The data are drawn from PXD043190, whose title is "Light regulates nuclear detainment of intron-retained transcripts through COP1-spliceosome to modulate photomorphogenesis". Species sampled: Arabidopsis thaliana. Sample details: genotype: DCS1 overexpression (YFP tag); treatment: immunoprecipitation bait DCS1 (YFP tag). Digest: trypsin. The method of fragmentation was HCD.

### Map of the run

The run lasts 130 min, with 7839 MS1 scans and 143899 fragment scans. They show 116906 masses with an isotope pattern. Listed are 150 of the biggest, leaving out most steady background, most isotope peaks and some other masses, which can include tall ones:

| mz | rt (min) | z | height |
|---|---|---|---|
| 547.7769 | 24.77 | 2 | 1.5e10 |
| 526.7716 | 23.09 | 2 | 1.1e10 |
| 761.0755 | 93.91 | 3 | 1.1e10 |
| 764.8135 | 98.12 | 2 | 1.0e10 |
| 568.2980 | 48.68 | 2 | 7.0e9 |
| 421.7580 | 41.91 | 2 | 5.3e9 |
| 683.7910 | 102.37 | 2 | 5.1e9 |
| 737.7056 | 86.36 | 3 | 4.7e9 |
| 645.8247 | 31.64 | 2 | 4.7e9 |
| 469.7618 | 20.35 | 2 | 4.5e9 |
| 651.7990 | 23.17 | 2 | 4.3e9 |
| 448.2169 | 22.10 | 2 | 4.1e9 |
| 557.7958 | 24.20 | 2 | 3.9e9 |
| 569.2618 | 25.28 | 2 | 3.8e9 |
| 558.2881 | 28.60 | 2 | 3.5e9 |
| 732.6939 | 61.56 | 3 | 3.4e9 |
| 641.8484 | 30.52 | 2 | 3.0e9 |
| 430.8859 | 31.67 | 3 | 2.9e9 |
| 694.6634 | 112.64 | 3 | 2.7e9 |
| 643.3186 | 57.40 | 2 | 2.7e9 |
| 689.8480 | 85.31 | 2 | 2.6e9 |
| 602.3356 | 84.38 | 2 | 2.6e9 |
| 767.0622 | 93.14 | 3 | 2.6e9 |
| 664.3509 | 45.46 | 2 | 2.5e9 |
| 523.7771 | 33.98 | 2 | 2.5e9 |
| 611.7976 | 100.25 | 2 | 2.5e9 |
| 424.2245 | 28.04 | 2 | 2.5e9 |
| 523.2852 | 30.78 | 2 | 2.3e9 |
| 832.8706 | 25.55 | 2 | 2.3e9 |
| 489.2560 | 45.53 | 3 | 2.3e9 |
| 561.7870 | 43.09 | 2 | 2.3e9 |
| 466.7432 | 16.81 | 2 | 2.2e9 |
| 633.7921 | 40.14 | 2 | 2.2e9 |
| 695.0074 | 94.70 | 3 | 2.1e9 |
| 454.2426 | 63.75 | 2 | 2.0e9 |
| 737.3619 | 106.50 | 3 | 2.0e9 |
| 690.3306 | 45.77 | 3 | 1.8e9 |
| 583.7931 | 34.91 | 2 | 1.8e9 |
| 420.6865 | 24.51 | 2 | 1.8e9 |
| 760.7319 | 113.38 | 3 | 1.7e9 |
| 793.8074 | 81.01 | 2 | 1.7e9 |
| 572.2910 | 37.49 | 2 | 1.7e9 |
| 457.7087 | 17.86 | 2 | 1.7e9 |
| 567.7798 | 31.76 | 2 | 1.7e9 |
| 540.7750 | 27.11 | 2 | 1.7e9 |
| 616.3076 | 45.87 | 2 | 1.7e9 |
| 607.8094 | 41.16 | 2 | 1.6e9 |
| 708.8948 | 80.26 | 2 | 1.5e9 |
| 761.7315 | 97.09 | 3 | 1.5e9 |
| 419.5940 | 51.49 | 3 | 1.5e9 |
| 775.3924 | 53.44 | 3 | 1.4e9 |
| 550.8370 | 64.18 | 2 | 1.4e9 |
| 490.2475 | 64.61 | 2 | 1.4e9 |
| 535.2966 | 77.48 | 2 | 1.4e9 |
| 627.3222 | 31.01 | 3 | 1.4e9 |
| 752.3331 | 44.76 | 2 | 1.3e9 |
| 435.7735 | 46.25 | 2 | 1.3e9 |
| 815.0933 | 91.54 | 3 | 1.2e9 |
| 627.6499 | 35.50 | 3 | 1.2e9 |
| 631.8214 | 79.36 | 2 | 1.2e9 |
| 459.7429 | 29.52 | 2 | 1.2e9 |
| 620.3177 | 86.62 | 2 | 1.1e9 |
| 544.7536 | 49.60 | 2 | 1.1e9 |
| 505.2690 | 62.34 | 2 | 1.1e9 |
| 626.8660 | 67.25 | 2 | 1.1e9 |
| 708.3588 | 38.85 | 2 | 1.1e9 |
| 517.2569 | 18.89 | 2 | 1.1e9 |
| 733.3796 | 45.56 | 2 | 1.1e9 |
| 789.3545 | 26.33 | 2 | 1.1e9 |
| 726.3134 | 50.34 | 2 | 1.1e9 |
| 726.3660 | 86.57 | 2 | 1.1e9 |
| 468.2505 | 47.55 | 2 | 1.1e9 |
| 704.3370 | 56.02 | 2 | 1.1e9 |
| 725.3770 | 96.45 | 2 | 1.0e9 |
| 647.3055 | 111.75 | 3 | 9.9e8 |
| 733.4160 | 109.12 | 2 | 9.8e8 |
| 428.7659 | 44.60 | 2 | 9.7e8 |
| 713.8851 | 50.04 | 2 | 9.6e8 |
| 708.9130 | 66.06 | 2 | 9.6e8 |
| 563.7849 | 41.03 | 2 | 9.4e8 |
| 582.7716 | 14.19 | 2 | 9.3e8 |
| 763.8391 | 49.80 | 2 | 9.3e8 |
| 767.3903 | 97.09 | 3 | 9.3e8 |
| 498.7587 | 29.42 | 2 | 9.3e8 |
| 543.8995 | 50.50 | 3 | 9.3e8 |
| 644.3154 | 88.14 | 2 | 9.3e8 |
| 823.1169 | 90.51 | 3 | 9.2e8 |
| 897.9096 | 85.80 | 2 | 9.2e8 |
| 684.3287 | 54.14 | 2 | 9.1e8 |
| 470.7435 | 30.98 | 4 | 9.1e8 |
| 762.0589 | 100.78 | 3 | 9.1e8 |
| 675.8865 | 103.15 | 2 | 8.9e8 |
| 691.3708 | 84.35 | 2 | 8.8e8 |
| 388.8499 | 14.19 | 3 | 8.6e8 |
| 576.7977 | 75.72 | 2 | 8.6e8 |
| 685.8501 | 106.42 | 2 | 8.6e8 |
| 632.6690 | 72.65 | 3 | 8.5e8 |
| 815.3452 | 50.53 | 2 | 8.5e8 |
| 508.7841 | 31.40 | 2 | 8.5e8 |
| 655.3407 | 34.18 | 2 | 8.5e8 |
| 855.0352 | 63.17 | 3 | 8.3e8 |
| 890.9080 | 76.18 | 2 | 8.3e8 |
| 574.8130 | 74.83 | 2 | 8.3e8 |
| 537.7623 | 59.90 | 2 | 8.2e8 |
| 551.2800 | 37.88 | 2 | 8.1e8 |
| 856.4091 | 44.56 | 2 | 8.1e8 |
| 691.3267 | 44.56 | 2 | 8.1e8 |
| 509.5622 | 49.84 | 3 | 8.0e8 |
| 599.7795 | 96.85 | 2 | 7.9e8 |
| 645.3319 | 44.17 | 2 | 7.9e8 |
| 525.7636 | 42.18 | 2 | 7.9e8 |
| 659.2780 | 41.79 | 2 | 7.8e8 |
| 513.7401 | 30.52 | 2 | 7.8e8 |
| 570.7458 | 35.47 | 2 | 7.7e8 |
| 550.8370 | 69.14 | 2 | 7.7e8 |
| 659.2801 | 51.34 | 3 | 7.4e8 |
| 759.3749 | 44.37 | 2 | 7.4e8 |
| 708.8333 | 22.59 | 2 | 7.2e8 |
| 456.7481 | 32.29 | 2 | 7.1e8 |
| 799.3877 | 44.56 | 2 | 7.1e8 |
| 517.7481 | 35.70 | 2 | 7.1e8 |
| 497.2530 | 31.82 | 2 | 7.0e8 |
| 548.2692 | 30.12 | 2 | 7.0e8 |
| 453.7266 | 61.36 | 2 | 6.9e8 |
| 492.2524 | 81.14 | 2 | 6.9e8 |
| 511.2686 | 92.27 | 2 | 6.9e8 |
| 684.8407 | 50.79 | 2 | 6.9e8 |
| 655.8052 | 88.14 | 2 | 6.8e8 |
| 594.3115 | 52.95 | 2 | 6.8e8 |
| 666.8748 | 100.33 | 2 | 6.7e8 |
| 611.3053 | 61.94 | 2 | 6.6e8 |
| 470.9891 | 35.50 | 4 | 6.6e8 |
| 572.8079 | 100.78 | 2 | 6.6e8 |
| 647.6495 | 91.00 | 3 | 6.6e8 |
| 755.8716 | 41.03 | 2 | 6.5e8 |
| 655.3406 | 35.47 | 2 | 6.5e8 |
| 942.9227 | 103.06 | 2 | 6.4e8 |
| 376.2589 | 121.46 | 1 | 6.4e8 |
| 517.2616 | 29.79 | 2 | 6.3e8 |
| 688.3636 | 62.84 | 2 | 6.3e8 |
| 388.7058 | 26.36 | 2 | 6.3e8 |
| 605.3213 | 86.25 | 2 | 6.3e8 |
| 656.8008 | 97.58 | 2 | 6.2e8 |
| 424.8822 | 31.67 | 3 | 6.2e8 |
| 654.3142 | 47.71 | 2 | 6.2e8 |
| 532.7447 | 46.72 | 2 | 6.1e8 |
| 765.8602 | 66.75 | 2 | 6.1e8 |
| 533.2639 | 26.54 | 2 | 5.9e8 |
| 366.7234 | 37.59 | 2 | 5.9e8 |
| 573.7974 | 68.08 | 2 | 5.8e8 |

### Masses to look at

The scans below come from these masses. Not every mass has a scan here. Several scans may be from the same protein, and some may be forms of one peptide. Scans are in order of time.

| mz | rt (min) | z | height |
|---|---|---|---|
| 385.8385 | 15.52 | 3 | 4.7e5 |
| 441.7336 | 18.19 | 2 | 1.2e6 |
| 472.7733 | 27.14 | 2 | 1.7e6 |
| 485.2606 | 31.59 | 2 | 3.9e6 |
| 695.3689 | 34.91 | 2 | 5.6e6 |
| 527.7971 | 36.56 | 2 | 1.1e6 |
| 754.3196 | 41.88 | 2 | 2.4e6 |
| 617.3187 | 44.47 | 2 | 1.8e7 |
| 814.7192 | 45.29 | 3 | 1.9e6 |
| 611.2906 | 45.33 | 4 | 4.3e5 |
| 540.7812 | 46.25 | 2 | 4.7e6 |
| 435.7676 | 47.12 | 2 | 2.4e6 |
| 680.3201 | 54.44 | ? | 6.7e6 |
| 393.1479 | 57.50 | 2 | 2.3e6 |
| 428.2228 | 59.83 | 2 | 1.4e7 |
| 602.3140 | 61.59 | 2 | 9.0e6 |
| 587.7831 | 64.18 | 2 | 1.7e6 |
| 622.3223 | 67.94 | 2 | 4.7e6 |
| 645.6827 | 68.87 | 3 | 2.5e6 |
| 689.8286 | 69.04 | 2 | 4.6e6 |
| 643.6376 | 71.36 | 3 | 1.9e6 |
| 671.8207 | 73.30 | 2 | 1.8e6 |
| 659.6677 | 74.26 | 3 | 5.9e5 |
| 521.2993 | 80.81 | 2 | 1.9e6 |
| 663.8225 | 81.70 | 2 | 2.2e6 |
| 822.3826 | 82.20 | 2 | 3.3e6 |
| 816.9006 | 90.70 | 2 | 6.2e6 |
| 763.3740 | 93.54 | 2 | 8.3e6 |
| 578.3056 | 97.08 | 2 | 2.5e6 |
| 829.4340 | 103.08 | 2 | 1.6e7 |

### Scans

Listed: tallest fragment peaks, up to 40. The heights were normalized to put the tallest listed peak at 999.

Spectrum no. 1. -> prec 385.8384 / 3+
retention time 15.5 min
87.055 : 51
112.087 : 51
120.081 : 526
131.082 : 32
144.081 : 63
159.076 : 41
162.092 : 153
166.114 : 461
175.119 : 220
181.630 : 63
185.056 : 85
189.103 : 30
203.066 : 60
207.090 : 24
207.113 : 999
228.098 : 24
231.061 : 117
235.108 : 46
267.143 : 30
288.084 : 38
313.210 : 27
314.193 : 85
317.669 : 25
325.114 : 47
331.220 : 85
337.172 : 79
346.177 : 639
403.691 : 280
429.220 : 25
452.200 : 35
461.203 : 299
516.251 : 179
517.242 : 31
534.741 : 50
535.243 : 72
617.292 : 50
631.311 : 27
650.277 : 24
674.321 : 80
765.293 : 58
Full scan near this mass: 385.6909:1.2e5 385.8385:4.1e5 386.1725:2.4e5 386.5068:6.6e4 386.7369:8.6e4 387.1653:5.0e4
Candidate: SFDDGTSDRR 0.99
Protein: Large ribosomal subunit protein eL27y (RPL27B, Q8LCL3)
Ions assigned:
m/z 175.119: y1
m/z 331.220: y2
m/z 166.114: y2 2+
m/z 267.143: y4 2+
m/z 317.669: y5 2+
m/z 346.177: y6 2+
m/z 403.691: y7 2+
m/z 461.203: y8 2+
m/z 534.741: y9 2+
m/z 235.108: b2
m/z 313.210: y2-H2O
m/z 314.193: y2-NH3
m/z 429.220: y3-NH3
m/z 516.251: y4-NH3
m/z 674.321: y6-NH3
m/z 337.172: y6-H2O 2+
m/z 452.200: y8-H2O 2+
m/z 207.113: a2
m/z 131.082: int. GT-CO
m/z 159.076: int. GT
m/z 185.056: int. SD-H2O
m/z 203.066: int. SD
m/z 231.061: int. DD
m/z 288.084: int. DDG
m/z 112.087: R-NH3 immonium
m/z 120.081: F immonium

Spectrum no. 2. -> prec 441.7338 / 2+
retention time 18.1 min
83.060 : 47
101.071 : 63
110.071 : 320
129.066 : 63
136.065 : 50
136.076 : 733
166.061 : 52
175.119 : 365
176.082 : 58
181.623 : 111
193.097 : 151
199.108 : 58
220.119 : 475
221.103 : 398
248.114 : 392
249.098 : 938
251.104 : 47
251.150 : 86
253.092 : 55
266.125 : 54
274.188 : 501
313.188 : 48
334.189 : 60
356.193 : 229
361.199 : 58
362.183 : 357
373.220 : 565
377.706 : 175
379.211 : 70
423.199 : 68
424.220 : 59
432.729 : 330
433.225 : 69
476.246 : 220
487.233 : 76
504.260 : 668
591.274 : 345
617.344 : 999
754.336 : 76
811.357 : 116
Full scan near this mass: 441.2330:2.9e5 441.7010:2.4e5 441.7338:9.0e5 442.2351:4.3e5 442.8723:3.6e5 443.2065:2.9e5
Candidate: QHLMPTR 0.99
Protein: Large ribosomal subunit protein eL27y (RPL27B, Q8LCL3) (or a close relative)
Ions assigned:
m/z 175.119: y1
m/z 373.220: y3
m/z 504.260: y4
m/z 617.344: y5
m/z 377.706: y6 2+
m/z 266.125: b2
m/z 379.211: b3
m/z 356.193: y3-NH3
m/z 487.233: y4-NH3
m/z 248.114: b2-H2O
m/z 249.098: b2-NH3
m/z 361.199: b3-H2O
m/z 362.183: b3-NH3
m/z 101.071: a1
m/z 432.729: prec-H2O 2+
m/z 433.225: prec-NH3 2+
m/z 199.108: int. PT
m/z 251.150: int. HL
m/z 110.071: H immonium

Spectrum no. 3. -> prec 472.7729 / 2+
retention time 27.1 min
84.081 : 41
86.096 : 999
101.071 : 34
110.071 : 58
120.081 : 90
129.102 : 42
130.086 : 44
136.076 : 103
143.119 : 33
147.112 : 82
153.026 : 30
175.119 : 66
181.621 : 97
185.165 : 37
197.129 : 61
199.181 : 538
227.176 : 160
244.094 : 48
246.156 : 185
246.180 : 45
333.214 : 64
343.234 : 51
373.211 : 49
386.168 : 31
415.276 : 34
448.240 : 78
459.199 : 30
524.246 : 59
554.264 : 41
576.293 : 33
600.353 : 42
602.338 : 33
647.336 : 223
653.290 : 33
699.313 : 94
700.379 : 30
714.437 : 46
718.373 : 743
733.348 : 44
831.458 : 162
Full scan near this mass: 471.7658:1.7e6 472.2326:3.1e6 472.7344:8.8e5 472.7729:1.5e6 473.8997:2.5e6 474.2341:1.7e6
Candidate: ILAAQDSVK 0.99
Protein: hypothetical protein (AT9943_LOCUS14459, A0A7G2ETU7)
Ions assigned:
m/z 147.112: y1
m/z 246.180: y2
m/z 333.214: y3
m/z 448.240: y4
m/z 647.336: y6
m/z 718.373: y7
m/z 831.458: y8
m/z 227.176: b2
m/z 129.102: y1-H2O
m/z 130.086: y1-NH3
m/z 199.181: a2
m/z 244.094: int. QD
m/z 386.168: int. AAQD
m/z 84.081: K-NH3 immonium
m/z 86.096: L/I immonium
m/z 101.071: Q immonium

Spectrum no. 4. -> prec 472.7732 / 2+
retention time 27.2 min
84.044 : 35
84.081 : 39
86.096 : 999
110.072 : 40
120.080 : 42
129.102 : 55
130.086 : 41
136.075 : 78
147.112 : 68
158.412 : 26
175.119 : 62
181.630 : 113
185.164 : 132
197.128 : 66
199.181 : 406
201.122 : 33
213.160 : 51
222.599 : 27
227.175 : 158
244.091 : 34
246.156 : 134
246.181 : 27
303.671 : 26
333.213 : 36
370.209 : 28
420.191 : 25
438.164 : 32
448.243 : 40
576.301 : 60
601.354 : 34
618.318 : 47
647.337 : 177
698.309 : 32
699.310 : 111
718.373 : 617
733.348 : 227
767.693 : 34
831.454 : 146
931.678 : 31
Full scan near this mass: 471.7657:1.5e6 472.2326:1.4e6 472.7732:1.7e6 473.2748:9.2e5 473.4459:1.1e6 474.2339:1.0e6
The same precursor as scan 3 and at about the same time. Shared peaks include that scan's b2, y1, y2, y3, y4, y6, y7 and y8.
Candidate: ILAAQDSVK 0.99
Protein: hypothetical protein (AT9943_LOCUS14459, A0A7G2ETU7)
Ions assigned:
m/z 147.112: y1
m/z 246.181: y2
m/z 333.213: y3
m/z 448.243: y4
m/z 576.301: y5
m/z 647.337: y6
m/z 718.373: y7
m/z 831.454: y8
m/z 227.175: b2
m/z 129.102: y1-H2O
m/z 130.086: y1-NH3
m/z 199.181: a2
m/z 244.091: int. QD
m/z 84.044: Q-NH3 immonium
m/z 84.081: K-NH3 immonium
m/z 86.096: L/I immonium

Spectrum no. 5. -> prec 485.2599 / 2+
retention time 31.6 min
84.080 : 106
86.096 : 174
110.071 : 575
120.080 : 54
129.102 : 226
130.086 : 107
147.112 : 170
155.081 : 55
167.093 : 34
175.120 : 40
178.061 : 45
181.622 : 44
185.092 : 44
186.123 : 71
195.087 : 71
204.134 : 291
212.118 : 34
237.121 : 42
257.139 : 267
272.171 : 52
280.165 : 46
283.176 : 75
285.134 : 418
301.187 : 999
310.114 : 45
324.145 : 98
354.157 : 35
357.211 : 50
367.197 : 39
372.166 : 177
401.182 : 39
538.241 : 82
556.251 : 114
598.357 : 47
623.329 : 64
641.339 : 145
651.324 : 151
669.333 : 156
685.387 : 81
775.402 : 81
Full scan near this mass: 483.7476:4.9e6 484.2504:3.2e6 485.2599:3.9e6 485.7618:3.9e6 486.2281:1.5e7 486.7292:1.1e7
Candidate: HFSPSIPGK 0.99
Protein: 24-methylenesterol C-methyltransferase 2 (SMT2, Q39227)
Ions assigned:
m/z 147.112: y1
m/z 204.134: y2
m/z 301.187: y3
m/z 598.357: y6
m/z 685.387: y7
m/z 285.134: b2
m/z 372.166: b3
m/z 556.251: b5
m/z 669.333: b6
m/z 129.102: y1-H2O
m/z 130.086: y1-NH3
m/z 186.123: y2-H2O
m/z 283.176: y3-H2O
m/z 354.157: b3-H2O
m/z 538.241: b5-H2O
m/z 651.324: b6-H2O
m/z 257.139: a2
m/z 641.339: a6
m/z 155.081: int. PG
m/z 185.092: int. SP
m/z 84.080: K-NH3 immonium
m/z 86.096: L/I immonium
m/z 110.071: H immonium
m/z 120.080: F immonium

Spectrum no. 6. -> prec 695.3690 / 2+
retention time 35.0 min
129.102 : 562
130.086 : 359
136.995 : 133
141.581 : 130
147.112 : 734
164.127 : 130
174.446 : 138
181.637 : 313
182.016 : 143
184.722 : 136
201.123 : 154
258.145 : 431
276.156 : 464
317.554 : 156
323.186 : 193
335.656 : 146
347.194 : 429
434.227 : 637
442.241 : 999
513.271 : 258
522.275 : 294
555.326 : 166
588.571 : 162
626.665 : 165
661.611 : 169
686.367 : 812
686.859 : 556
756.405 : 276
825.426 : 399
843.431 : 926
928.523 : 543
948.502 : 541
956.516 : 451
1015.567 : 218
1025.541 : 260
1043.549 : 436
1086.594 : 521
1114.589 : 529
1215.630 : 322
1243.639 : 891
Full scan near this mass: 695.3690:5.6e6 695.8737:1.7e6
Candidate: RAVDLSGGSISAEK 0.99
Protein: 24-methylenesterol C-methyltransferase 2 (SMT2, Q39227)
Ions assigned:
m/z 147.112: y1
m/z 276.156: y2
m/z 347.194: y3
m/z 434.227: y4
m/z 948.502: y10
m/z 442.241: b4
m/z 555.326: b5
m/z 756.405: b8
m/z 843.431: b9
m/z 956.516: b10
m/z 1043.549: b11
m/z 522.275: b11 2+
m/z 1114.589: b12
m/z 1243.639: b13
m/z 129.102: y1-H2O
m/z 130.086: y1-NH3
m/z 258.145: y2-H2O
m/z 1215.630: y13-H2O
m/z 825.426: b9-H2O
m/z 1025.541: b11-H2O
m/z 513.271: b11-H2O 2+
m/z 928.523: a10
m/z 1086.594: a12
m/z 686.367: prec-H2O 2+
m/z 686.859: prec-NH3 2+
m/z 201.123: int. LS

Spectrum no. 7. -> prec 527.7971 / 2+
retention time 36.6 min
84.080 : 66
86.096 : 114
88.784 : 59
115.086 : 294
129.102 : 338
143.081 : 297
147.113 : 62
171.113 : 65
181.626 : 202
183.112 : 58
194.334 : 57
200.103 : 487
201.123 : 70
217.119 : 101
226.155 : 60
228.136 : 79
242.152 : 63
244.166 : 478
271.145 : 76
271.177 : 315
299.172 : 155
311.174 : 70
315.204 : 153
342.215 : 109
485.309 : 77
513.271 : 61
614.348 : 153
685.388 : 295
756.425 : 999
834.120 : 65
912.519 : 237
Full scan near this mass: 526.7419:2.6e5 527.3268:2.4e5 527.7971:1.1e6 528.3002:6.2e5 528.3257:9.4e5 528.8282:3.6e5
Candidate: AAGVAAEGLAPK 0.99
Protein: BEACH domain-containing protein C2 (BCHC2, F4IG73)
Ions assigned:
m/z 147.113: y1
m/z 244.166: y2
m/z 315.204: y3
m/z 485.309: y5
m/z 614.348: y6
m/z 685.388: y7
m/z 756.425: y8
m/z 912.519: y10
m/z 143.081: b2
m/z 200.103: b3
m/z 299.172: b4
m/z 129.102: y1-H2O
m/z 226.155: y2-H2O
m/z 115.086: a2
m/z 271.177: a4
m/z 171.113: int. VA
m/z 228.136: int. AGV
m/z 242.152: int. VAA
m/z 84.080: K-NH3 immonium
m/z 86.096: L/I immonium

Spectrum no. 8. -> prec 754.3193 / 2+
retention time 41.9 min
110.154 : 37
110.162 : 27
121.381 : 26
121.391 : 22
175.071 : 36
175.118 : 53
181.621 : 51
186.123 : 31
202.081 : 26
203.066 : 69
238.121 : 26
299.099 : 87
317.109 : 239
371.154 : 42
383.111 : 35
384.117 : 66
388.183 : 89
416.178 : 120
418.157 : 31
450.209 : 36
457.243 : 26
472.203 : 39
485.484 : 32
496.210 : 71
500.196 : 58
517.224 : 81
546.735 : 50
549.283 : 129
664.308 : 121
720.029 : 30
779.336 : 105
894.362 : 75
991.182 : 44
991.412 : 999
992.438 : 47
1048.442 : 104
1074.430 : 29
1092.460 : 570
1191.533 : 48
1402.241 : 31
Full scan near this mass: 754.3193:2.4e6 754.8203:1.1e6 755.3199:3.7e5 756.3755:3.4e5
Candidate: DSNVTPDDDVSGMR 0.99
Protein: Enhancer of mRNA-decapping protein 4 (VCS, Q9LTT8)
Ions assigned:
m/z 175.118: y1
m/z 450.209: y4
m/z 549.283: y5
m/z 664.308: y6
m/z 779.336: y7
m/z 894.362: y8
m/z 991.412: y9
m/z 496.210: y9 2+
m/z 1092.460: y10
m/z 546.735: y10 2+
m/z 1191.533: y11
m/z 203.066: b2
m/z 317.109: b3
m/z 416.178: b4
m/z 517.224: b5
m/z 299.099: b3-H2O
m/z 500.196: b5-NH3
m/z 175.071: a2
m/z 388.183: a4
m/z 202.081: int. SN

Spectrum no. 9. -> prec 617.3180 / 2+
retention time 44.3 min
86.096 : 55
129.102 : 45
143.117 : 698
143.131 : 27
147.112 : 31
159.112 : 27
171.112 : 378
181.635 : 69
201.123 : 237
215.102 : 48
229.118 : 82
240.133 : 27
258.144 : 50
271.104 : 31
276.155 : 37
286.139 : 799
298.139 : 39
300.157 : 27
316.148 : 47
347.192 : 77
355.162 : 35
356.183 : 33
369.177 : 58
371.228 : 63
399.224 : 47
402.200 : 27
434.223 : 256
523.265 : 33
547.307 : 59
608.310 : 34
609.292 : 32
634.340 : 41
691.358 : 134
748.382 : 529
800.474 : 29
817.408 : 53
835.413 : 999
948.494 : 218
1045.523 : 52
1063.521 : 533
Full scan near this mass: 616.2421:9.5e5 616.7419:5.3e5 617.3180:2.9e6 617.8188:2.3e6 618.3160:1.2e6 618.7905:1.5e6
Against scan 6, this peptide measures about 156.10 Da lighter. Recurring here: that scan's y1, y2, y3, y4 and y10. Shifted by that mass: that scan's b4 to 286.139 (b3 here), b5 to 399.224 (b4 here).
Candidate: AVDLSGGSISAEK 0.99
Protein: 24-methylenesterol C-methyltransferase 2 (SMT2, Q39227)
Ions assigned:
m/z 147.112: y1
m/z 276.155: y2
m/z 347.192: y3
m/z 434.223: y4
m/z 547.307: y5
m/z 634.340: y6
m/z 691.358: y7
m/z 748.382: y8
m/z 835.413: y9
m/z 948.494: y10
m/z 1063.521: y11
m/z 171.112: b2
m/z 286.139: b3
m/z 399.224: b4
m/z 129.102: y1-H2O
m/z 817.408: y9-H2O
m/z 1045.523: y11-H2O
m/z 523.265: y11-H2O 2+
m/z 143.117: a2
m/z 258.144: a3
m/z 371.228: a4
m/z 608.310: prec-H2O 2+
m/z 201.123: int. LS
m/z 215.102: int. VD
m/z 229.118: int. DL
m/z 298.139: int. DLS-H2O
m/z 316.148: int. DLS
m/z 86.096: L/I immonium

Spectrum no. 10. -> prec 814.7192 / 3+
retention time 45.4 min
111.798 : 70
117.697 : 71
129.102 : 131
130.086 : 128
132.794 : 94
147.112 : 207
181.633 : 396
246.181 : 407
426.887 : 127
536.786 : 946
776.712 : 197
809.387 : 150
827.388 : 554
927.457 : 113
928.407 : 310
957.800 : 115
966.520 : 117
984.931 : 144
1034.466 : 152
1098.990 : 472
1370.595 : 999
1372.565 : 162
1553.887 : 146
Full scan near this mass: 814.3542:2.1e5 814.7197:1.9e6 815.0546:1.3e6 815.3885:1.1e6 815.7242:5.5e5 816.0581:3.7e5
Candidate: DRDANIQDVNNDPRDTEVEVK 0.90
Protein: Enhancer of mRNA-decapping protein 4 (VCS, Q9LTT8)
Ions assigned:
m/z 147.112: y1
m/z 246.181: y2
m/z 536.786: y9 2+
m/z 928.407: b8
m/z 1370.595: b12
m/z 984.931: b17 2+
m/z 1034.466: b18 2+
m/z 1098.990: b19 2+
m/z 129.102: y1-H2O
m/z 130.086: y1-NH3
m/z 927.457: y16-NH3 2+

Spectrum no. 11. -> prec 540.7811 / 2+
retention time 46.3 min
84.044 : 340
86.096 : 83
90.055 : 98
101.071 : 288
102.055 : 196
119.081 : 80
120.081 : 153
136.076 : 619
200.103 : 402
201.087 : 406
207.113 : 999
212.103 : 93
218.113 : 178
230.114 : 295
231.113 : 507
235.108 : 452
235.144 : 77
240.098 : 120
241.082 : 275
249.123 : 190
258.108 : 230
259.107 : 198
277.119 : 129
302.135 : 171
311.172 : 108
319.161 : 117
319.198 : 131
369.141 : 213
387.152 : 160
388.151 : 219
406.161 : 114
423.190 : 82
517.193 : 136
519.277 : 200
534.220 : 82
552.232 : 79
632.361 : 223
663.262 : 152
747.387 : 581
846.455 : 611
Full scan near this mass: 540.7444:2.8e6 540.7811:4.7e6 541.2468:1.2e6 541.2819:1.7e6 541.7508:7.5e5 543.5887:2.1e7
Candidate: AYVDIAETAK 0.99
Protein: 24-methylenesterol C-methyltransferase 2 (SMT2, Q39227)
Ions assigned:
m/z 319.198: y3
m/z 519.277: y5
m/z 632.361: y6
m/z 747.387: y7
m/z 846.455: y8
m/z 235.108: b2
m/z 207.113: a2
m/z 302.135: int. AET
m/z 84.044: E-H2O immonium
m/z 86.096: L/I immonium
m/z 102.055: E immonium
m/z 136.076: Y immonium

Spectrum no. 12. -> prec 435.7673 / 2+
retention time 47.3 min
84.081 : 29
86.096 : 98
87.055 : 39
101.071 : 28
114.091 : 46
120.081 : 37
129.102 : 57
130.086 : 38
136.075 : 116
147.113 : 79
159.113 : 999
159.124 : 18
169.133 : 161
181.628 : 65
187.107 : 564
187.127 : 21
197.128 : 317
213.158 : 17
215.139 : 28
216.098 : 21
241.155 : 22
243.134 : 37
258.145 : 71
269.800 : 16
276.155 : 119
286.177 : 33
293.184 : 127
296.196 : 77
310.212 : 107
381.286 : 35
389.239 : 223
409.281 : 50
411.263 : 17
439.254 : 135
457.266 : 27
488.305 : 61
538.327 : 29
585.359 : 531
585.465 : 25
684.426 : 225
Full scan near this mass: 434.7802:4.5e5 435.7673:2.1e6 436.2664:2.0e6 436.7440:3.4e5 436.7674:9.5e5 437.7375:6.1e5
Candidate: SVVPVIEK 0.99
Protein: Enhancer of mRNA-decapping protein 4 (VCS, Q9LTT8)
Ions assigned:
m/z 147.113: y1
m/z 276.155: y2
m/z 389.239: y3
m/z 488.305: y4
m/z 585.359: y5
m/z 293.184: y5 2+
m/z 684.426: y6
m/z 187.107: b2
m/z 286.177: b3
m/z 129.102: y1-H2O
m/z 130.086: y1-NH3
m/z 258.145: y2-H2O
m/z 159.113: a2
m/z 169.133: int. VP-CO
m/z 197.128: int. VP
m/z 213.158: int. VI
m/z 215.139: int. IE-CO
m/z 243.134: int. IE
m/z 296.196: int. VVP
m/z 310.212: int. PVI
m/z 409.281: int. VPVI
m/z 439.254: int. PVIE
m/z 84.081: K-NH3 immonium
m/z 86.096: L/I immonium

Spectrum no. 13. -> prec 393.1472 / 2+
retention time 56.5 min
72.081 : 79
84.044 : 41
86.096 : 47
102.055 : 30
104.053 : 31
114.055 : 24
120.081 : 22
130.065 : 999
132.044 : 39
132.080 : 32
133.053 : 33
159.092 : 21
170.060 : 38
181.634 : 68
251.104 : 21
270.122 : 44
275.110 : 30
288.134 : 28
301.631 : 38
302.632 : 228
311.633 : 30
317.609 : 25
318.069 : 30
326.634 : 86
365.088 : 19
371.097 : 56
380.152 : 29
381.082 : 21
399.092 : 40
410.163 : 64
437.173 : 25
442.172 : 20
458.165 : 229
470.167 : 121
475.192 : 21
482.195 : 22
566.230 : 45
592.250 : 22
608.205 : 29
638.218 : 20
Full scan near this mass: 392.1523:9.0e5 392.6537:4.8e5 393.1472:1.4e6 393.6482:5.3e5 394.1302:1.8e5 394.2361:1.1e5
Candidate: no reliable match

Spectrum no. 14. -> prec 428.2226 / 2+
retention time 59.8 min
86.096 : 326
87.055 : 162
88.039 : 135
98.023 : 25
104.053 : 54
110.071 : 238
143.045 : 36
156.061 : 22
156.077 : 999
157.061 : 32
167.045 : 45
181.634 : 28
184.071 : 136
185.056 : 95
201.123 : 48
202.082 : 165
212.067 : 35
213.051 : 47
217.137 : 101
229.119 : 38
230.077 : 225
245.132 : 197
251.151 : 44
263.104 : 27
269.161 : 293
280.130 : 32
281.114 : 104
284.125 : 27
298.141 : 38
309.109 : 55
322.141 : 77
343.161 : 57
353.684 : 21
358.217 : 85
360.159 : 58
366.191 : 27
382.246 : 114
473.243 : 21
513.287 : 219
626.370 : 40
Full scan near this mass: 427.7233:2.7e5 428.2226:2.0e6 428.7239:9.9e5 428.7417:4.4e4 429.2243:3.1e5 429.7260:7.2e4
Candidate: NDIMLIH 0.98
Protein: ATP synthase protein YMF19 (YMF19, P93303)
Ions assigned:
m/z 156.077: y1
m/z 269.161: y2
m/z 382.246: y3
m/z 513.287: y4
m/z 626.370: y5
m/z 230.077: b2
m/z 343.161: b3
m/z 251.151: y2-H2O
m/z 212.067: b2-H2O
m/z 213.051: b2-NH3
m/z 87.055: a1
m/z 202.082: a2
m/z 201.123: int. DI-CO
m/z 217.137: int. IM-CO
m/z 229.119: int. DI
m/z 245.132: int. IM
m/z 358.217: int. IML
m/z 360.159: int. DIM
m/z 473.243: int. DIML
m/z 86.096: L/I immonium
m/z 88.039: D immonium
m/z 104.053: M immonium
m/z 110.071: H immonium

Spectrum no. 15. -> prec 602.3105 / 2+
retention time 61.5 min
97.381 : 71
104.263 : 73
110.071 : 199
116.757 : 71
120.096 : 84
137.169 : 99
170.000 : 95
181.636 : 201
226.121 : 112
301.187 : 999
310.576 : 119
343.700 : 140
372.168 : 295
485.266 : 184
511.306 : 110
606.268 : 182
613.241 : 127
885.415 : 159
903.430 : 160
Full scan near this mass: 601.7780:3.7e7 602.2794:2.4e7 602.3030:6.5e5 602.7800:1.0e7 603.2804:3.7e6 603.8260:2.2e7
Against scan 5, this peptide measures about 234.10 Da heavier. The peaks in common include scan 5's y3. Shifted by that mass: scan 5's b3 to 606.268 (b5 here), b6 to 903.430 (b8 here).
Candidate: SFHFSPSIPGK 0.80 / anything else 0.20
Protein: 24-methylenesterol C-methyltransferase 2 (SMT2, Q39227), if the peptide is right
Ions assigned:
m/z 301.187: y3
m/z 485.266: y9 2+
m/z 372.168: b3
m/z 606.268: b5
m/z 903.430: b8
m/z 110.071: H immonium

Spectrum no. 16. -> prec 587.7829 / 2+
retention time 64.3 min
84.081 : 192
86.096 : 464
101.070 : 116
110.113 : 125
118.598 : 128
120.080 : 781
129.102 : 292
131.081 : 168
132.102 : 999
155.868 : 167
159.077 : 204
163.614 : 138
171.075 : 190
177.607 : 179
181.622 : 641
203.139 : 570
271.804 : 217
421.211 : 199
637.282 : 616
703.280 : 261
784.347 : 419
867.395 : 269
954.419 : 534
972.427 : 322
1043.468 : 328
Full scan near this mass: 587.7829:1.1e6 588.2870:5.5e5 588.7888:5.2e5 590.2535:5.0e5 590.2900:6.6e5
Candidate: KYEESFTSAL 0.99
Protein: Enhancer of mRNA-decapping protein 4 (VCS, Q9LTT8) (or a close relative)
Ions assigned:
m/z 132.102: y1
m/z 203.139: y2
m/z 421.211: b3
m/z 637.282: b5
m/z 784.347: b6
m/z 972.427: b8
m/z 1043.468: b9
m/z 867.395: b7-H2O
m/z 954.419: b8-H2O
m/z 131.081: int. SA-CO
m/z 159.077: int. SA
m/z 84.081: K-NH3 immonium
m/z 86.096: L/I immonium
m/z 120.080: F immonium

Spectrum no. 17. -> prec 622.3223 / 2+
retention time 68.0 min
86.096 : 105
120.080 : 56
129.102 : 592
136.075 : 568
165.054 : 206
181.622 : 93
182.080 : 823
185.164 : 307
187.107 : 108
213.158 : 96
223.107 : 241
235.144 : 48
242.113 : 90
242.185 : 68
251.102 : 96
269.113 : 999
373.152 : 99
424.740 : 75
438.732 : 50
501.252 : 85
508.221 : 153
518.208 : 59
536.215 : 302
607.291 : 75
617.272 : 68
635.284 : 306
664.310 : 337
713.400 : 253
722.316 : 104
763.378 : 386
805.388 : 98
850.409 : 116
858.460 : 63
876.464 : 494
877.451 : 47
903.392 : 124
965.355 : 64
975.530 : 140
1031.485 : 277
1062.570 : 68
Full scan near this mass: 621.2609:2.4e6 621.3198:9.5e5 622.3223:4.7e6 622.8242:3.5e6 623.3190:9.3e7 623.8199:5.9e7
Candidate: VLKPGSMYVSY 0.99
Protein: 24-methylenesterol C-methyltransferase 2 (SMT2, Q39227)
Ions assigned:
m/z 182.080: y1
m/z 269.113: y2
m/z 903.392: y8
m/z 1031.485: y9
m/z 213.158: b2
m/z 713.400: b7
m/z 876.464: b8
m/z 438.732: b8 2+
m/z 975.530: b9
m/z 1062.570: b10
m/z 251.102: y2-H2O
m/z 858.460: b8-H2O
m/z 185.164: a2
m/z 187.107: int. VS
m/z 242.113: int. PGS
m/z 242.185: int. LK
m/z 373.152: int. PGSM
m/z 536.215: int. PGSMY
m/z 635.284: int. PGSMYV
m/z 86.096: L/I immonium
m/z 136.075: Y immonium

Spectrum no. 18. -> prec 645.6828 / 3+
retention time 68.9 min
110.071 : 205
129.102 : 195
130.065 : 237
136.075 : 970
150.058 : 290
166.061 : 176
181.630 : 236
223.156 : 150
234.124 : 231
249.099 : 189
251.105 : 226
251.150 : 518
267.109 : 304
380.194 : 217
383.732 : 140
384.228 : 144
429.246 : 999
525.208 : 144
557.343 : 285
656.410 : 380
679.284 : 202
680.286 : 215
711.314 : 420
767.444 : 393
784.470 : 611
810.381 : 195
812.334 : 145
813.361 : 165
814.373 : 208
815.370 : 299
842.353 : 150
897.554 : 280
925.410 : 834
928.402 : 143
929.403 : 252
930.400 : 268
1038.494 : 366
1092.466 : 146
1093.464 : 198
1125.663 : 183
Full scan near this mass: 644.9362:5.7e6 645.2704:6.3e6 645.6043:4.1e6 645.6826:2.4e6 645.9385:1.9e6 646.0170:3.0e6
Candidate: LHEEMAVDLIQVKPGQK 0.99
Protein: 24-methylenesterol C-methyltransferase 2 (SMT2, Q39227)
Ions assigned:
m/z 429.246: y4
m/z 557.343: y5
m/z 656.410: y6
m/z 784.470: y7
m/z 897.554: y8
m/z 1125.663: y10
m/z 251.150: b2
m/z 380.194: b3
m/z 711.314: b6
m/z 810.381: b7
m/z 925.410: b8
m/z 1038.494: b9
m/z 129.102: y1-H2O
m/z 767.444: y7-NH3
m/z 384.228: y7-NH3 2+
m/z 223.156: a2
m/z 249.099: int. HE-H2O
m/z 267.109: int. HE
m/z 110.071: H immonium

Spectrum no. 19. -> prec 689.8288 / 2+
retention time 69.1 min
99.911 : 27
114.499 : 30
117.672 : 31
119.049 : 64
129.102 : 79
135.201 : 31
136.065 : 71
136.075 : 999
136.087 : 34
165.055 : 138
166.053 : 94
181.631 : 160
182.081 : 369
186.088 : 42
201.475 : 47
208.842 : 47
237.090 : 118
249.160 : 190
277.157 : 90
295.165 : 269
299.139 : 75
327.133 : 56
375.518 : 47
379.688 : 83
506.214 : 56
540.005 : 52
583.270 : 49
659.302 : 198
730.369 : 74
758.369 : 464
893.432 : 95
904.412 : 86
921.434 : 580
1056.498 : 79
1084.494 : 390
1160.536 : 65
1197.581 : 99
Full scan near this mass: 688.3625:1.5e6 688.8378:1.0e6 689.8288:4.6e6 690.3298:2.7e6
Candidate: KDETGQVYYLY 0.99
Protein: Thylakoid lumenal 19 kDa protein, chloroplastic (At3g63540, P82658)
Ions assigned:
m/z 182.081: y1
m/z 295.165: y2
m/z 659.302: b6
m/z 758.369: b7
m/z 379.688: b7 2+
m/z 921.434: b8
m/z 1084.494: b9
m/z 1197.581: b10
m/z 277.157: y2-H2O
m/z 904.412: b8-NH3
m/z 730.369: a7
m/z 893.432: a8
m/z 1056.498: a9
m/z 186.088: int. GQ
m/z 299.139: int. YY-CO
m/z 327.133: int. YY
m/z 136.075: Y immonium

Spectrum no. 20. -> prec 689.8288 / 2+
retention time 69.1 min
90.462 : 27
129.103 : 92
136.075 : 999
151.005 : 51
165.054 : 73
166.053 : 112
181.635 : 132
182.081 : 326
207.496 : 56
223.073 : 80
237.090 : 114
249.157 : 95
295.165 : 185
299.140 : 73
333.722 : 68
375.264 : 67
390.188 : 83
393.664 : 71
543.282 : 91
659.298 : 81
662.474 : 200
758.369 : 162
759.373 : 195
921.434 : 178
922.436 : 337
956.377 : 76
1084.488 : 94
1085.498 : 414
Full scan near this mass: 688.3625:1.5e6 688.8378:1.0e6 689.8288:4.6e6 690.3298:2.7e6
The same precursor as scan 19 and at about the same time. The peaks in common include that scan's b6, b7, b8, b9, y1 and y2.
Candidate: KDETGQVYYLY 0.99
Protein: Thylakoid lumenal 19 kDa protein, chloroplastic (At3g63540, P82658)
Ions assigned:
m/z 182.081: y1
m/z 295.165: y2
m/z 659.298: b6
m/z 758.369: b7
m/z 921.434: b8
m/z 1084.488: b9
m/z 136.075: Y immonium

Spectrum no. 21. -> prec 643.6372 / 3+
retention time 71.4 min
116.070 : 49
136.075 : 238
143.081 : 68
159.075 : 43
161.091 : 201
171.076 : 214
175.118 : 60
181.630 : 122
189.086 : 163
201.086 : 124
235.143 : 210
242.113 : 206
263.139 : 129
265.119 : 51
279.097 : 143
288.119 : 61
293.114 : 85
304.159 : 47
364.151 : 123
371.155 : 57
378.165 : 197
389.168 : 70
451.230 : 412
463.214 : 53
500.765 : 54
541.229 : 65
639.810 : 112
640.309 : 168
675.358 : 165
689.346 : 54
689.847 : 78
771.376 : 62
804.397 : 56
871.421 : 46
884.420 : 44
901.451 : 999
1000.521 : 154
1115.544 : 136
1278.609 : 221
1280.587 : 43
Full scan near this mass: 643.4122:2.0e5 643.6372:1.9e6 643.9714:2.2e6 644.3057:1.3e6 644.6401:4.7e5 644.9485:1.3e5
Candidate: TSAEYVYDVPEGWKER 0.99
Protein: Thylakoid lumenal 19 kDa protein, chloroplastic (At3g63540, P82658)
Ions assigned:
m/z 175.118: y1
m/z 304.159: y2
m/z 675.358: y5
m/z 804.397: y6
m/z 901.451: y7
m/z 451.230: y7 2+
m/z 1000.521: y8
m/z 500.765: y8 2+
m/z 1115.544: y9
m/z 1278.609: y10
m/z 639.810: y10 2+
m/z 689.346: y11 2+
m/z 189.086: b2
m/z 389.168: b4
m/z 884.420: y7-NH3
m/z 171.076: b2-H2O
m/z 242.113: b3-H2O
m/z 371.155: b4-H2O
m/z 161.091: a2
m/z 159.075: int. SA
m/z 201.086: int. AE
m/z 235.143: int. YV-CO
m/z 263.139: int. YV
m/z 265.119: int. EY-CO
m/z 279.097: int. YD
m/z 288.119: int. SAE
m/z 293.114: int. EY
m/z 364.151: int. AEY
m/z 378.165: int. VYD
m/z 541.229: int. YVYD
m/z 136.075: Y immonium
m/z 640.309: y10 2+ iso1
m/z 689.847: y11 2+ iso1

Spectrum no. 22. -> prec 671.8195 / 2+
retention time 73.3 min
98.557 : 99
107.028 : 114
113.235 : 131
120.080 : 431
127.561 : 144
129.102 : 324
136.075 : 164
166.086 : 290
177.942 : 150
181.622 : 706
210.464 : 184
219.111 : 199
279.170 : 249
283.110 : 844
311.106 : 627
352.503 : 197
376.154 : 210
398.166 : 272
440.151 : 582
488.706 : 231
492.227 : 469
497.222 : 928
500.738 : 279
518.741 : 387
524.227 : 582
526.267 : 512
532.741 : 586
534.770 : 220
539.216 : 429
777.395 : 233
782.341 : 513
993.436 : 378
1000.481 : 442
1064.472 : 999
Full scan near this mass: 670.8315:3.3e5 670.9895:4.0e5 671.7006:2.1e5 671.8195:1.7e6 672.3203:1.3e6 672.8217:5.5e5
Candidate: M[Oxidation]YEVKDPNAIF 0.99
Protein: Small ribosomal subunit protein eS24z (RPS24A, Q9SS17) (or a close relative)
Ions assigned:
m/z 166.086: y1
m/z 279.170: y2
m/z 311.106: b2
m/z 440.151: b3
m/z 539.216: b4
m/z 782.341: b6
m/z 993.436: b8
m/z 497.222: b8 2+
m/z 1064.472: b9
m/z 532.741: b9 2+
m/z 488.706: b8-NH3 2+
m/z 1000.481: b9-CH4SO
m/z 524.227: b9-NH3 2+
m/z 283.110: a2
m/z 398.166: int. DPNA
m/z 120.080: F immonium
m/z 136.075: Y immonium

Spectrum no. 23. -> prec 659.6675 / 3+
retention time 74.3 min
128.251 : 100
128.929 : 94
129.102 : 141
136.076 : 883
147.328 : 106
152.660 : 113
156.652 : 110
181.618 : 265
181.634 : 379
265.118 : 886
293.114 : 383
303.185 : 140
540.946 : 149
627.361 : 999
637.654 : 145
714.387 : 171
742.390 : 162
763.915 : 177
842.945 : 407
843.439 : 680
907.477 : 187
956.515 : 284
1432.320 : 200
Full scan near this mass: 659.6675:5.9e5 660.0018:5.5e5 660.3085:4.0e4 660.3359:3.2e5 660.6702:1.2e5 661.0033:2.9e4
Candidate: YEGTVDIDKITDPVQQR 0.99
Protein: BEACH domain-containing protein C2 (BCHC2, F4IG73)
Ions assigned:
m/z 303.185: y2
m/z 627.361: y5
m/z 742.390: y6
m/z 843.439: y7
m/z 956.515: y8
m/z 714.387: y12 2+
m/z 763.915: y13 2+
m/z 842.945: y15 2+
m/z 907.477: y16 2+
m/z 293.114: b2
m/z 265.118: a2
m/z 136.076: Y immonium

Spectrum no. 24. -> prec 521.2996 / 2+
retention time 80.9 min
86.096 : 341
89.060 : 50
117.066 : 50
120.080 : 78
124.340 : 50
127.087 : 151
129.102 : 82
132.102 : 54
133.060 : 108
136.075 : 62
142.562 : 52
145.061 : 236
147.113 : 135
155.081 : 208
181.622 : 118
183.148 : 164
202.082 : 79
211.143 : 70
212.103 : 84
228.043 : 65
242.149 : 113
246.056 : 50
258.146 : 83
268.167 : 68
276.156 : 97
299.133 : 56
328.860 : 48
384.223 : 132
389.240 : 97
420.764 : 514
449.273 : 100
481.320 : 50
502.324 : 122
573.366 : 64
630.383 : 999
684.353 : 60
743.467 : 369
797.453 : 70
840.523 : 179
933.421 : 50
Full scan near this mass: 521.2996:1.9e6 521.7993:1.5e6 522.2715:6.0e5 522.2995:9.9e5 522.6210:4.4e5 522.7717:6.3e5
Candidate: SGGPLGALLEK 0.99
Protein: Enhancer of mRNA-decapping protein 4 (VCS, Q9LTT8)
Ions assigned:
m/z 147.113: y1
m/z 276.156: y2
m/z 389.240: y3
m/z 502.324: y4
m/z 573.366: y5
m/z 630.383: y6
m/z 743.467: y7
m/z 840.523: y8
m/z 420.764: y8 2+
m/z 449.273: y9 2+
m/z 145.061: b2
m/z 202.082: b3
m/z 299.133: b4
m/z 129.102: y1-H2O
m/z 258.146: y2-H2O
m/z 117.066: a2
m/z 127.087: int. GP-CO
m/z 155.081: int. GP
m/z 183.148: int. PL-CO
m/z 211.143: int. PL
m/z 212.103: int. GGP
m/z 242.149: int. LGA
m/z 268.167: int. GPL
m/z 86.096: L/I immonium

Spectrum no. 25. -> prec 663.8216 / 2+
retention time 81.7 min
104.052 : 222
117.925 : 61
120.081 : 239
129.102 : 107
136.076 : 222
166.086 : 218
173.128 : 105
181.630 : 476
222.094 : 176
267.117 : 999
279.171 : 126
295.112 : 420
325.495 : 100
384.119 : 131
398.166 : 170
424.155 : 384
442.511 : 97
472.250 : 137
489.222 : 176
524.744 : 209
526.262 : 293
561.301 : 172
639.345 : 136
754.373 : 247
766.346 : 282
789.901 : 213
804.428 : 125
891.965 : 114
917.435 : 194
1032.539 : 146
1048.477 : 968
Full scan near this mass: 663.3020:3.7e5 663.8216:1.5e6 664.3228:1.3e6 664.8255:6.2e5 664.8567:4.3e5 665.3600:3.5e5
Compared with scan 22, the neutral mass is about 16.00 Da lighter. Recurring here: that scan's y1 and y2. Moved by the same mass, divided by the ion's charge: that scan's b2 to 295.112, b3 to 424.155, b6 to 766.346, b8 2+ to 489.222, b9 to 1048.477.
Candidate: MYEVKDPNAIF 0.99
Protein: Small ribosomal subunit protein eS24z (RPS24A, Q9SS17) (or a close relative)
Ions assigned:
m/z 166.086: y1
m/z 279.171: y2
m/z 561.301: y5
m/z 804.428: y7
m/z 1032.539: y9
m/z 295.112: b2
m/z 424.155: b3
m/z 766.346: b6
m/z 489.222: b8 2+
m/z 1048.477: b9
m/z 524.744: b9 2+
m/z 267.117: a2
m/z 398.166: int. DPNA
m/z 104.052: M immonium
m/z 120.081: F immonium
m/z 136.076: Y immonium

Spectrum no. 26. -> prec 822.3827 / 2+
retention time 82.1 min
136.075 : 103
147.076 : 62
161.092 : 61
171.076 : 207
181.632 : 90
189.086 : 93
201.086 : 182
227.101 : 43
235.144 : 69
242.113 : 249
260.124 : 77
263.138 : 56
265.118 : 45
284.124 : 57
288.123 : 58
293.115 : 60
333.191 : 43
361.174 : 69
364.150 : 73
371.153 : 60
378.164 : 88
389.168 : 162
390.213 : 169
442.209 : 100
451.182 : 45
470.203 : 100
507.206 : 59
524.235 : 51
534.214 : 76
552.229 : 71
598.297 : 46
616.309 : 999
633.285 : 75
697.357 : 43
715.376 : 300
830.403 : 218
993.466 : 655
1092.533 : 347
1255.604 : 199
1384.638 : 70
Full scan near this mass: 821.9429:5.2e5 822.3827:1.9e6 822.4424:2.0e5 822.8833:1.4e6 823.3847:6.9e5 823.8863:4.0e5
Against scan 21, this peptide measures about 285.14 Da lighter. The peaks in common include scan 21's b2 and b4. Shifted by that mass: that scan's y5 to 390.213 (y3 here), y7 to 616.309 (y5 here), y8 to 715.376 (y6 here), y9 to 830.403 (y7 here), y10 to 993.466 (y8 here).
Candidate: TSAEYVYDVPEGWK 0.99
Protein: Thylakoid lumenal 19 kDa protein, chloroplastic (At3g63540, P82658)
Ions assigned:
m/z 333.191: y2
m/z 390.213: y3
m/z 616.309: y5
m/z 715.376: y6
m/z 830.403: y7
m/z 993.466: y8
m/z 1092.533: y9
m/z 1255.604: y10
m/z 1384.638: y11
m/z 189.086: b2
m/z 260.124: b3
m/z 389.168: b4
m/z 552.229: b5
m/z 598.297: y5-H2O
m/z 171.076: b2-H2O
m/z 242.113: b3-H2O
m/z 371.153: b4-H2O
m/z 534.214: b5-H2O
m/z 633.285: b6-H2O
m/z 161.092: a2
m/z 361.174: a4
m/z 524.235: a5
m/z 201.086: int. AE
m/z 227.101: int. PE
m/z 235.144: int. YV-CO
m/z 263.138: int. YV
m/z 265.118: int. EY-CO
m/z 284.124: int. PEG
m/z 293.115: int. EY
m/z 364.150: int. AEY
m/z 378.164: int. VYD
m/z 451.182: int. SAEY
m/z 470.203: int. PEGW
m/z 136.075: Y immonium

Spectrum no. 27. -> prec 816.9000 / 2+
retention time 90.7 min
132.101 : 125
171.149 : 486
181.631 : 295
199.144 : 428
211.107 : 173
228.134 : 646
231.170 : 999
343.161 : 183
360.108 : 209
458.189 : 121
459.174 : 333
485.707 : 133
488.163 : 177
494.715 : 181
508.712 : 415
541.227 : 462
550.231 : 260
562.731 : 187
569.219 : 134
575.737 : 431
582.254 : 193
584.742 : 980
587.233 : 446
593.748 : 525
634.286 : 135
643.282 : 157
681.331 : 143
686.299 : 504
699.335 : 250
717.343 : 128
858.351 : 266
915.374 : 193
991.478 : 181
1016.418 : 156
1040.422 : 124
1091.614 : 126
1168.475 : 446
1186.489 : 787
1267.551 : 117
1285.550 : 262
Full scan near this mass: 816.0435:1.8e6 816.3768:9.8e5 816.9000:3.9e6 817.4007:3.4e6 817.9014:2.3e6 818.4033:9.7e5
Candidate: not identified

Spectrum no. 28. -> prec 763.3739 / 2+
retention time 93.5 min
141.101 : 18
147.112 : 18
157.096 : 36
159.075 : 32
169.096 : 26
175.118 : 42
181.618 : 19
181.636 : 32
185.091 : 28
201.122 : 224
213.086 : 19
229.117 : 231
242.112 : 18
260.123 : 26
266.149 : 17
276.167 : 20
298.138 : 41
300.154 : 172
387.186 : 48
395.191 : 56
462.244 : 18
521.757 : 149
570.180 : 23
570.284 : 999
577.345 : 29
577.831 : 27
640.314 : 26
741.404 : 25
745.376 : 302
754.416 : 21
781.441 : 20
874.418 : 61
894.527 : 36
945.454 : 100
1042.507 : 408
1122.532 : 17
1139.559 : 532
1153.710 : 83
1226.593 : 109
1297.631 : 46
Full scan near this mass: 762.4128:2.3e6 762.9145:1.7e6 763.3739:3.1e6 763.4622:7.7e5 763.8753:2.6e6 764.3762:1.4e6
Candidate: DLASPPAEPWWTR 0.99
Protein: 24-methylenesterol C-methyltransferase 2 (SMT2, Q39227)
Ions assigned:
m/z 175.118: y1
m/z 276.167: y2
m/z 462.244: y3
m/z 745.376: y5
m/z 874.418: y6
m/z 945.454: y7
m/z 1042.507: y8
m/z 521.757: y8 2+
m/z 1139.559: y9
m/z 570.284: y9 2+
m/z 1226.593: y10
m/z 1297.631: y11
m/z 229.117: b2
m/z 300.154: b3
m/z 387.186: b4
m/z 1122.532: y9-NH3
m/z 640.314: y11-H2O 2+
m/z 201.122: a2
m/z 141.101: int. PA-CO
m/z 157.096: int. SP-CO
m/z 159.075: int. AS
m/z 169.096: int. PA
m/z 185.091: int. SP
m/z 266.149: int. PPA
m/z 298.138: int. PAE
m/z 395.191: int. PPAE

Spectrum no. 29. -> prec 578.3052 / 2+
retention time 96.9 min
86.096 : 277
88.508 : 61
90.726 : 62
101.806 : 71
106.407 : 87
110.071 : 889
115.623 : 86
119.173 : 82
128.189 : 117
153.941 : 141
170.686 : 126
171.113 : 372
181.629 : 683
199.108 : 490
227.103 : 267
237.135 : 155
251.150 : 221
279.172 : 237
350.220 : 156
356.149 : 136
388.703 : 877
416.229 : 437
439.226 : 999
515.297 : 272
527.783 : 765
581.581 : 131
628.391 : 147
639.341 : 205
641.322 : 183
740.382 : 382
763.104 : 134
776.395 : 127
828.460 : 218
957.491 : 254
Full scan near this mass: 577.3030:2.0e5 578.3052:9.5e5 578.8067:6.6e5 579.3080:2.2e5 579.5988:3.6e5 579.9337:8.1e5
Candidate: TPEEALVHIF 0.99
Protein: ATPase family AAA domain-containing protein At1g05910 (At1g05910, F4IAE9)
Ions assigned:
m/z 279.172: y2
m/z 416.229: y3
m/z 515.297: y4
m/z 628.391: y5
m/z 828.460: y7
m/z 957.491: y8
m/z 527.783: y9 2+
m/z 199.108: b2
m/z 641.322: b6
m/z 740.382: b7
m/z 439.226: b8 2+
m/z 171.113: a2
m/z 227.103: int. PE
m/z 237.135: int. VH
m/z 251.150: int. HI
m/z 350.220: int. LVH
m/z 356.149: int. PEE
m/z 639.341: int. PEEALV
m/z 86.096: L/I immonium
m/z 110.071: H immonium

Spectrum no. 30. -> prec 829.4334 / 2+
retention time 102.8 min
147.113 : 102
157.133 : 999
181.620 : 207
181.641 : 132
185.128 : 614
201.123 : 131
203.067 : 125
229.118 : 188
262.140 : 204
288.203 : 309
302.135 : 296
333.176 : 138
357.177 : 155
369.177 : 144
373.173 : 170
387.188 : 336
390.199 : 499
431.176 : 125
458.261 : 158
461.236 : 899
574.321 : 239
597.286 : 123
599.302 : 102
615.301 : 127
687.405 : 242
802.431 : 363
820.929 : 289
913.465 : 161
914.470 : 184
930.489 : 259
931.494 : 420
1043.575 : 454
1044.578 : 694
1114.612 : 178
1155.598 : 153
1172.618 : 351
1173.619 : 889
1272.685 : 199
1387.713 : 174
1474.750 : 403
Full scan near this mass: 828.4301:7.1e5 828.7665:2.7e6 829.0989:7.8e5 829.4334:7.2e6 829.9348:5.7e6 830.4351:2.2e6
Candidate: ALSDVELQDLIAGADK 0.99
Protein: Thylakoid lumenal 19 kDa protein, chloroplastic (At3g63540, P82658)
Ions assigned:
m/z 147.113: y1
m/z 262.140: y2
m/z 333.176: y3
m/z 390.199: y4
m/z 461.236: y5
m/z 574.321: y6
m/z 687.405: y7
m/z 802.431: y8
m/z 930.489: y9
m/z 1043.575: y10
m/z 1172.618: y11
m/z 185.128: b2
m/z 387.188: b4
m/z 615.301: b6
m/z 373.173: y4-NH3
m/z 913.465: y9-NH3
m/z 1155.598: y11-NH3
m/z 369.177: b4-H2O
m/z 597.286: b6-H2O
m/z 157.133: a2
m/z 820.929: prec-NH3 2+
m/z 201.123: int. LS
m/z 203.067: int. SD
m/z 229.118: int. VE
m/z 302.135: int. SDV
m/z 357.177: int. LQD
m/z 431.176: int. SDVE
m/z 914.470: y9-NH3 iso1

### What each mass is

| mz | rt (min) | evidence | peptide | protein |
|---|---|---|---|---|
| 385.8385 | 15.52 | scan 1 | SFDDGTSDRR | RPL27B |
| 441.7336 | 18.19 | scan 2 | QHLMPTR | RPL27B (or a close relative) |
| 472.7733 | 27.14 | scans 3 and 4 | ILAAQDSVK | hypothetical protein (A0A7G2ETU7) |
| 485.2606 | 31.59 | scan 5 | HFSPSIPGK | SMT2 |
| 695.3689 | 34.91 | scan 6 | RAVDLSGGSISAEK | SMT2 |
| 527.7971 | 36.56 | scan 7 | AAGVAAEGLAPK | BCHC2 |
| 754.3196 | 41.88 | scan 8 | DSNVTPDDDVSGMR | VCS |
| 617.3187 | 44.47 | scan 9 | AVDLSGGSISAEK | SMT2 |
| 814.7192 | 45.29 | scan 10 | DRDANIQDVNNDPRDTEVEVK | VCS |
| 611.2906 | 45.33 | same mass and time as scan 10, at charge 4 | DRDANIQDVNNDPRDTEVEVK | VCS |
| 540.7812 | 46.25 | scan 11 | AYVDIAETAK | SMT2 |
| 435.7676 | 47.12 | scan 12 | SVVPVIEK | VCS |
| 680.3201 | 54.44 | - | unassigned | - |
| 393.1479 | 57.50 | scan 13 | unassigned | - |
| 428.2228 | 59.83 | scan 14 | NDIMLIH | YMF19 |
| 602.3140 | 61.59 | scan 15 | SFHFSPSIPGK (uncertain) | SMT2, if the peptide is right |
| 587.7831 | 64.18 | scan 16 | KYEESFTSAL | VCS (or a close relative) |
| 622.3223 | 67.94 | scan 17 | VLKPGSMYVSY | SMT2 |
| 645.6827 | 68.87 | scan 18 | LHEEMAVDLIQVKPGQK | SMT2 |
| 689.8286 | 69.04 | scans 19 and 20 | KDETGQVYYLY | At3g63540 |
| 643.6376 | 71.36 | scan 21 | TSAEYVYDVPEGWKER | At3g63540 |
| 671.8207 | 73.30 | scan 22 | M[Oxidation]YEVKDPNAIF | RPS24A (or a close relative) |
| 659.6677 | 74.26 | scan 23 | YEGTVDIDKITDPVQQR | BCHC2 |
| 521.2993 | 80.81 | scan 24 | SGGPLGALLEK | VCS |
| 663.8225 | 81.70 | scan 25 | MYEVKDPNAIF | RPS24A (or a close relative) |
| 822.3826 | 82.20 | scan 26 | TSAEYVYDVPEGWK | At3g63540 |
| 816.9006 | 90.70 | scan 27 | unassigned | - |
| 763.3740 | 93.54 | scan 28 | DLASPPAEPWWTR | SMT2 |
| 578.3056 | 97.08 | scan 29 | TPEEALVHIF | At1g05910 |
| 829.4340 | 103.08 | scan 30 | ALSDVELQDLIAGADK | At3g63540 |

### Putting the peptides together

- Scans 1 and 2: 2 peptides of Large ribosomal subunit protein eL27y (RPL27B, Q8LCL3). These scans cover residues 28-37 and 78-84 of its 135 residues. 1 of the peptides could also come from a close relative.
- Scans 5, 6, 9, 11, 17, 18 and 28: 7 peptides of 24-methylenesterol C-methyltransferase 2 (SMT2, Q39227). These scans cover residues 33-46, 94-102, 110-126, 217-227, 260-269 and 280-292 of its 361 residues. Scan 15 may belong here too.
- Scans 7 and 23: 2 peptides of BEACH domain-containing protein C2 (BCHC2, F4IG73). These scans cover residues 1399-1410 and 2524-2540 of its 3001 residues.
- Scans 8, 10, 12, 16 and 24: 5 peptides of Enhancer of mRNA-decapping protein 4 (VCS, Q9LTT8). These scans cover residues 722-735, 771-791, 1033-1040, 1193-1203 and 1222-1231 of its 1344 residues. 1 of the peptides could also come from a close relative.
- Scans 19, 20, 21, 26 and 30: 4 peptides of Thylakoid lumenal 19 kDa protein, chloroplastic (At3g63540, P82658). These scans cover residues 82-97, 145-160 and 167-177 of its 229 residues.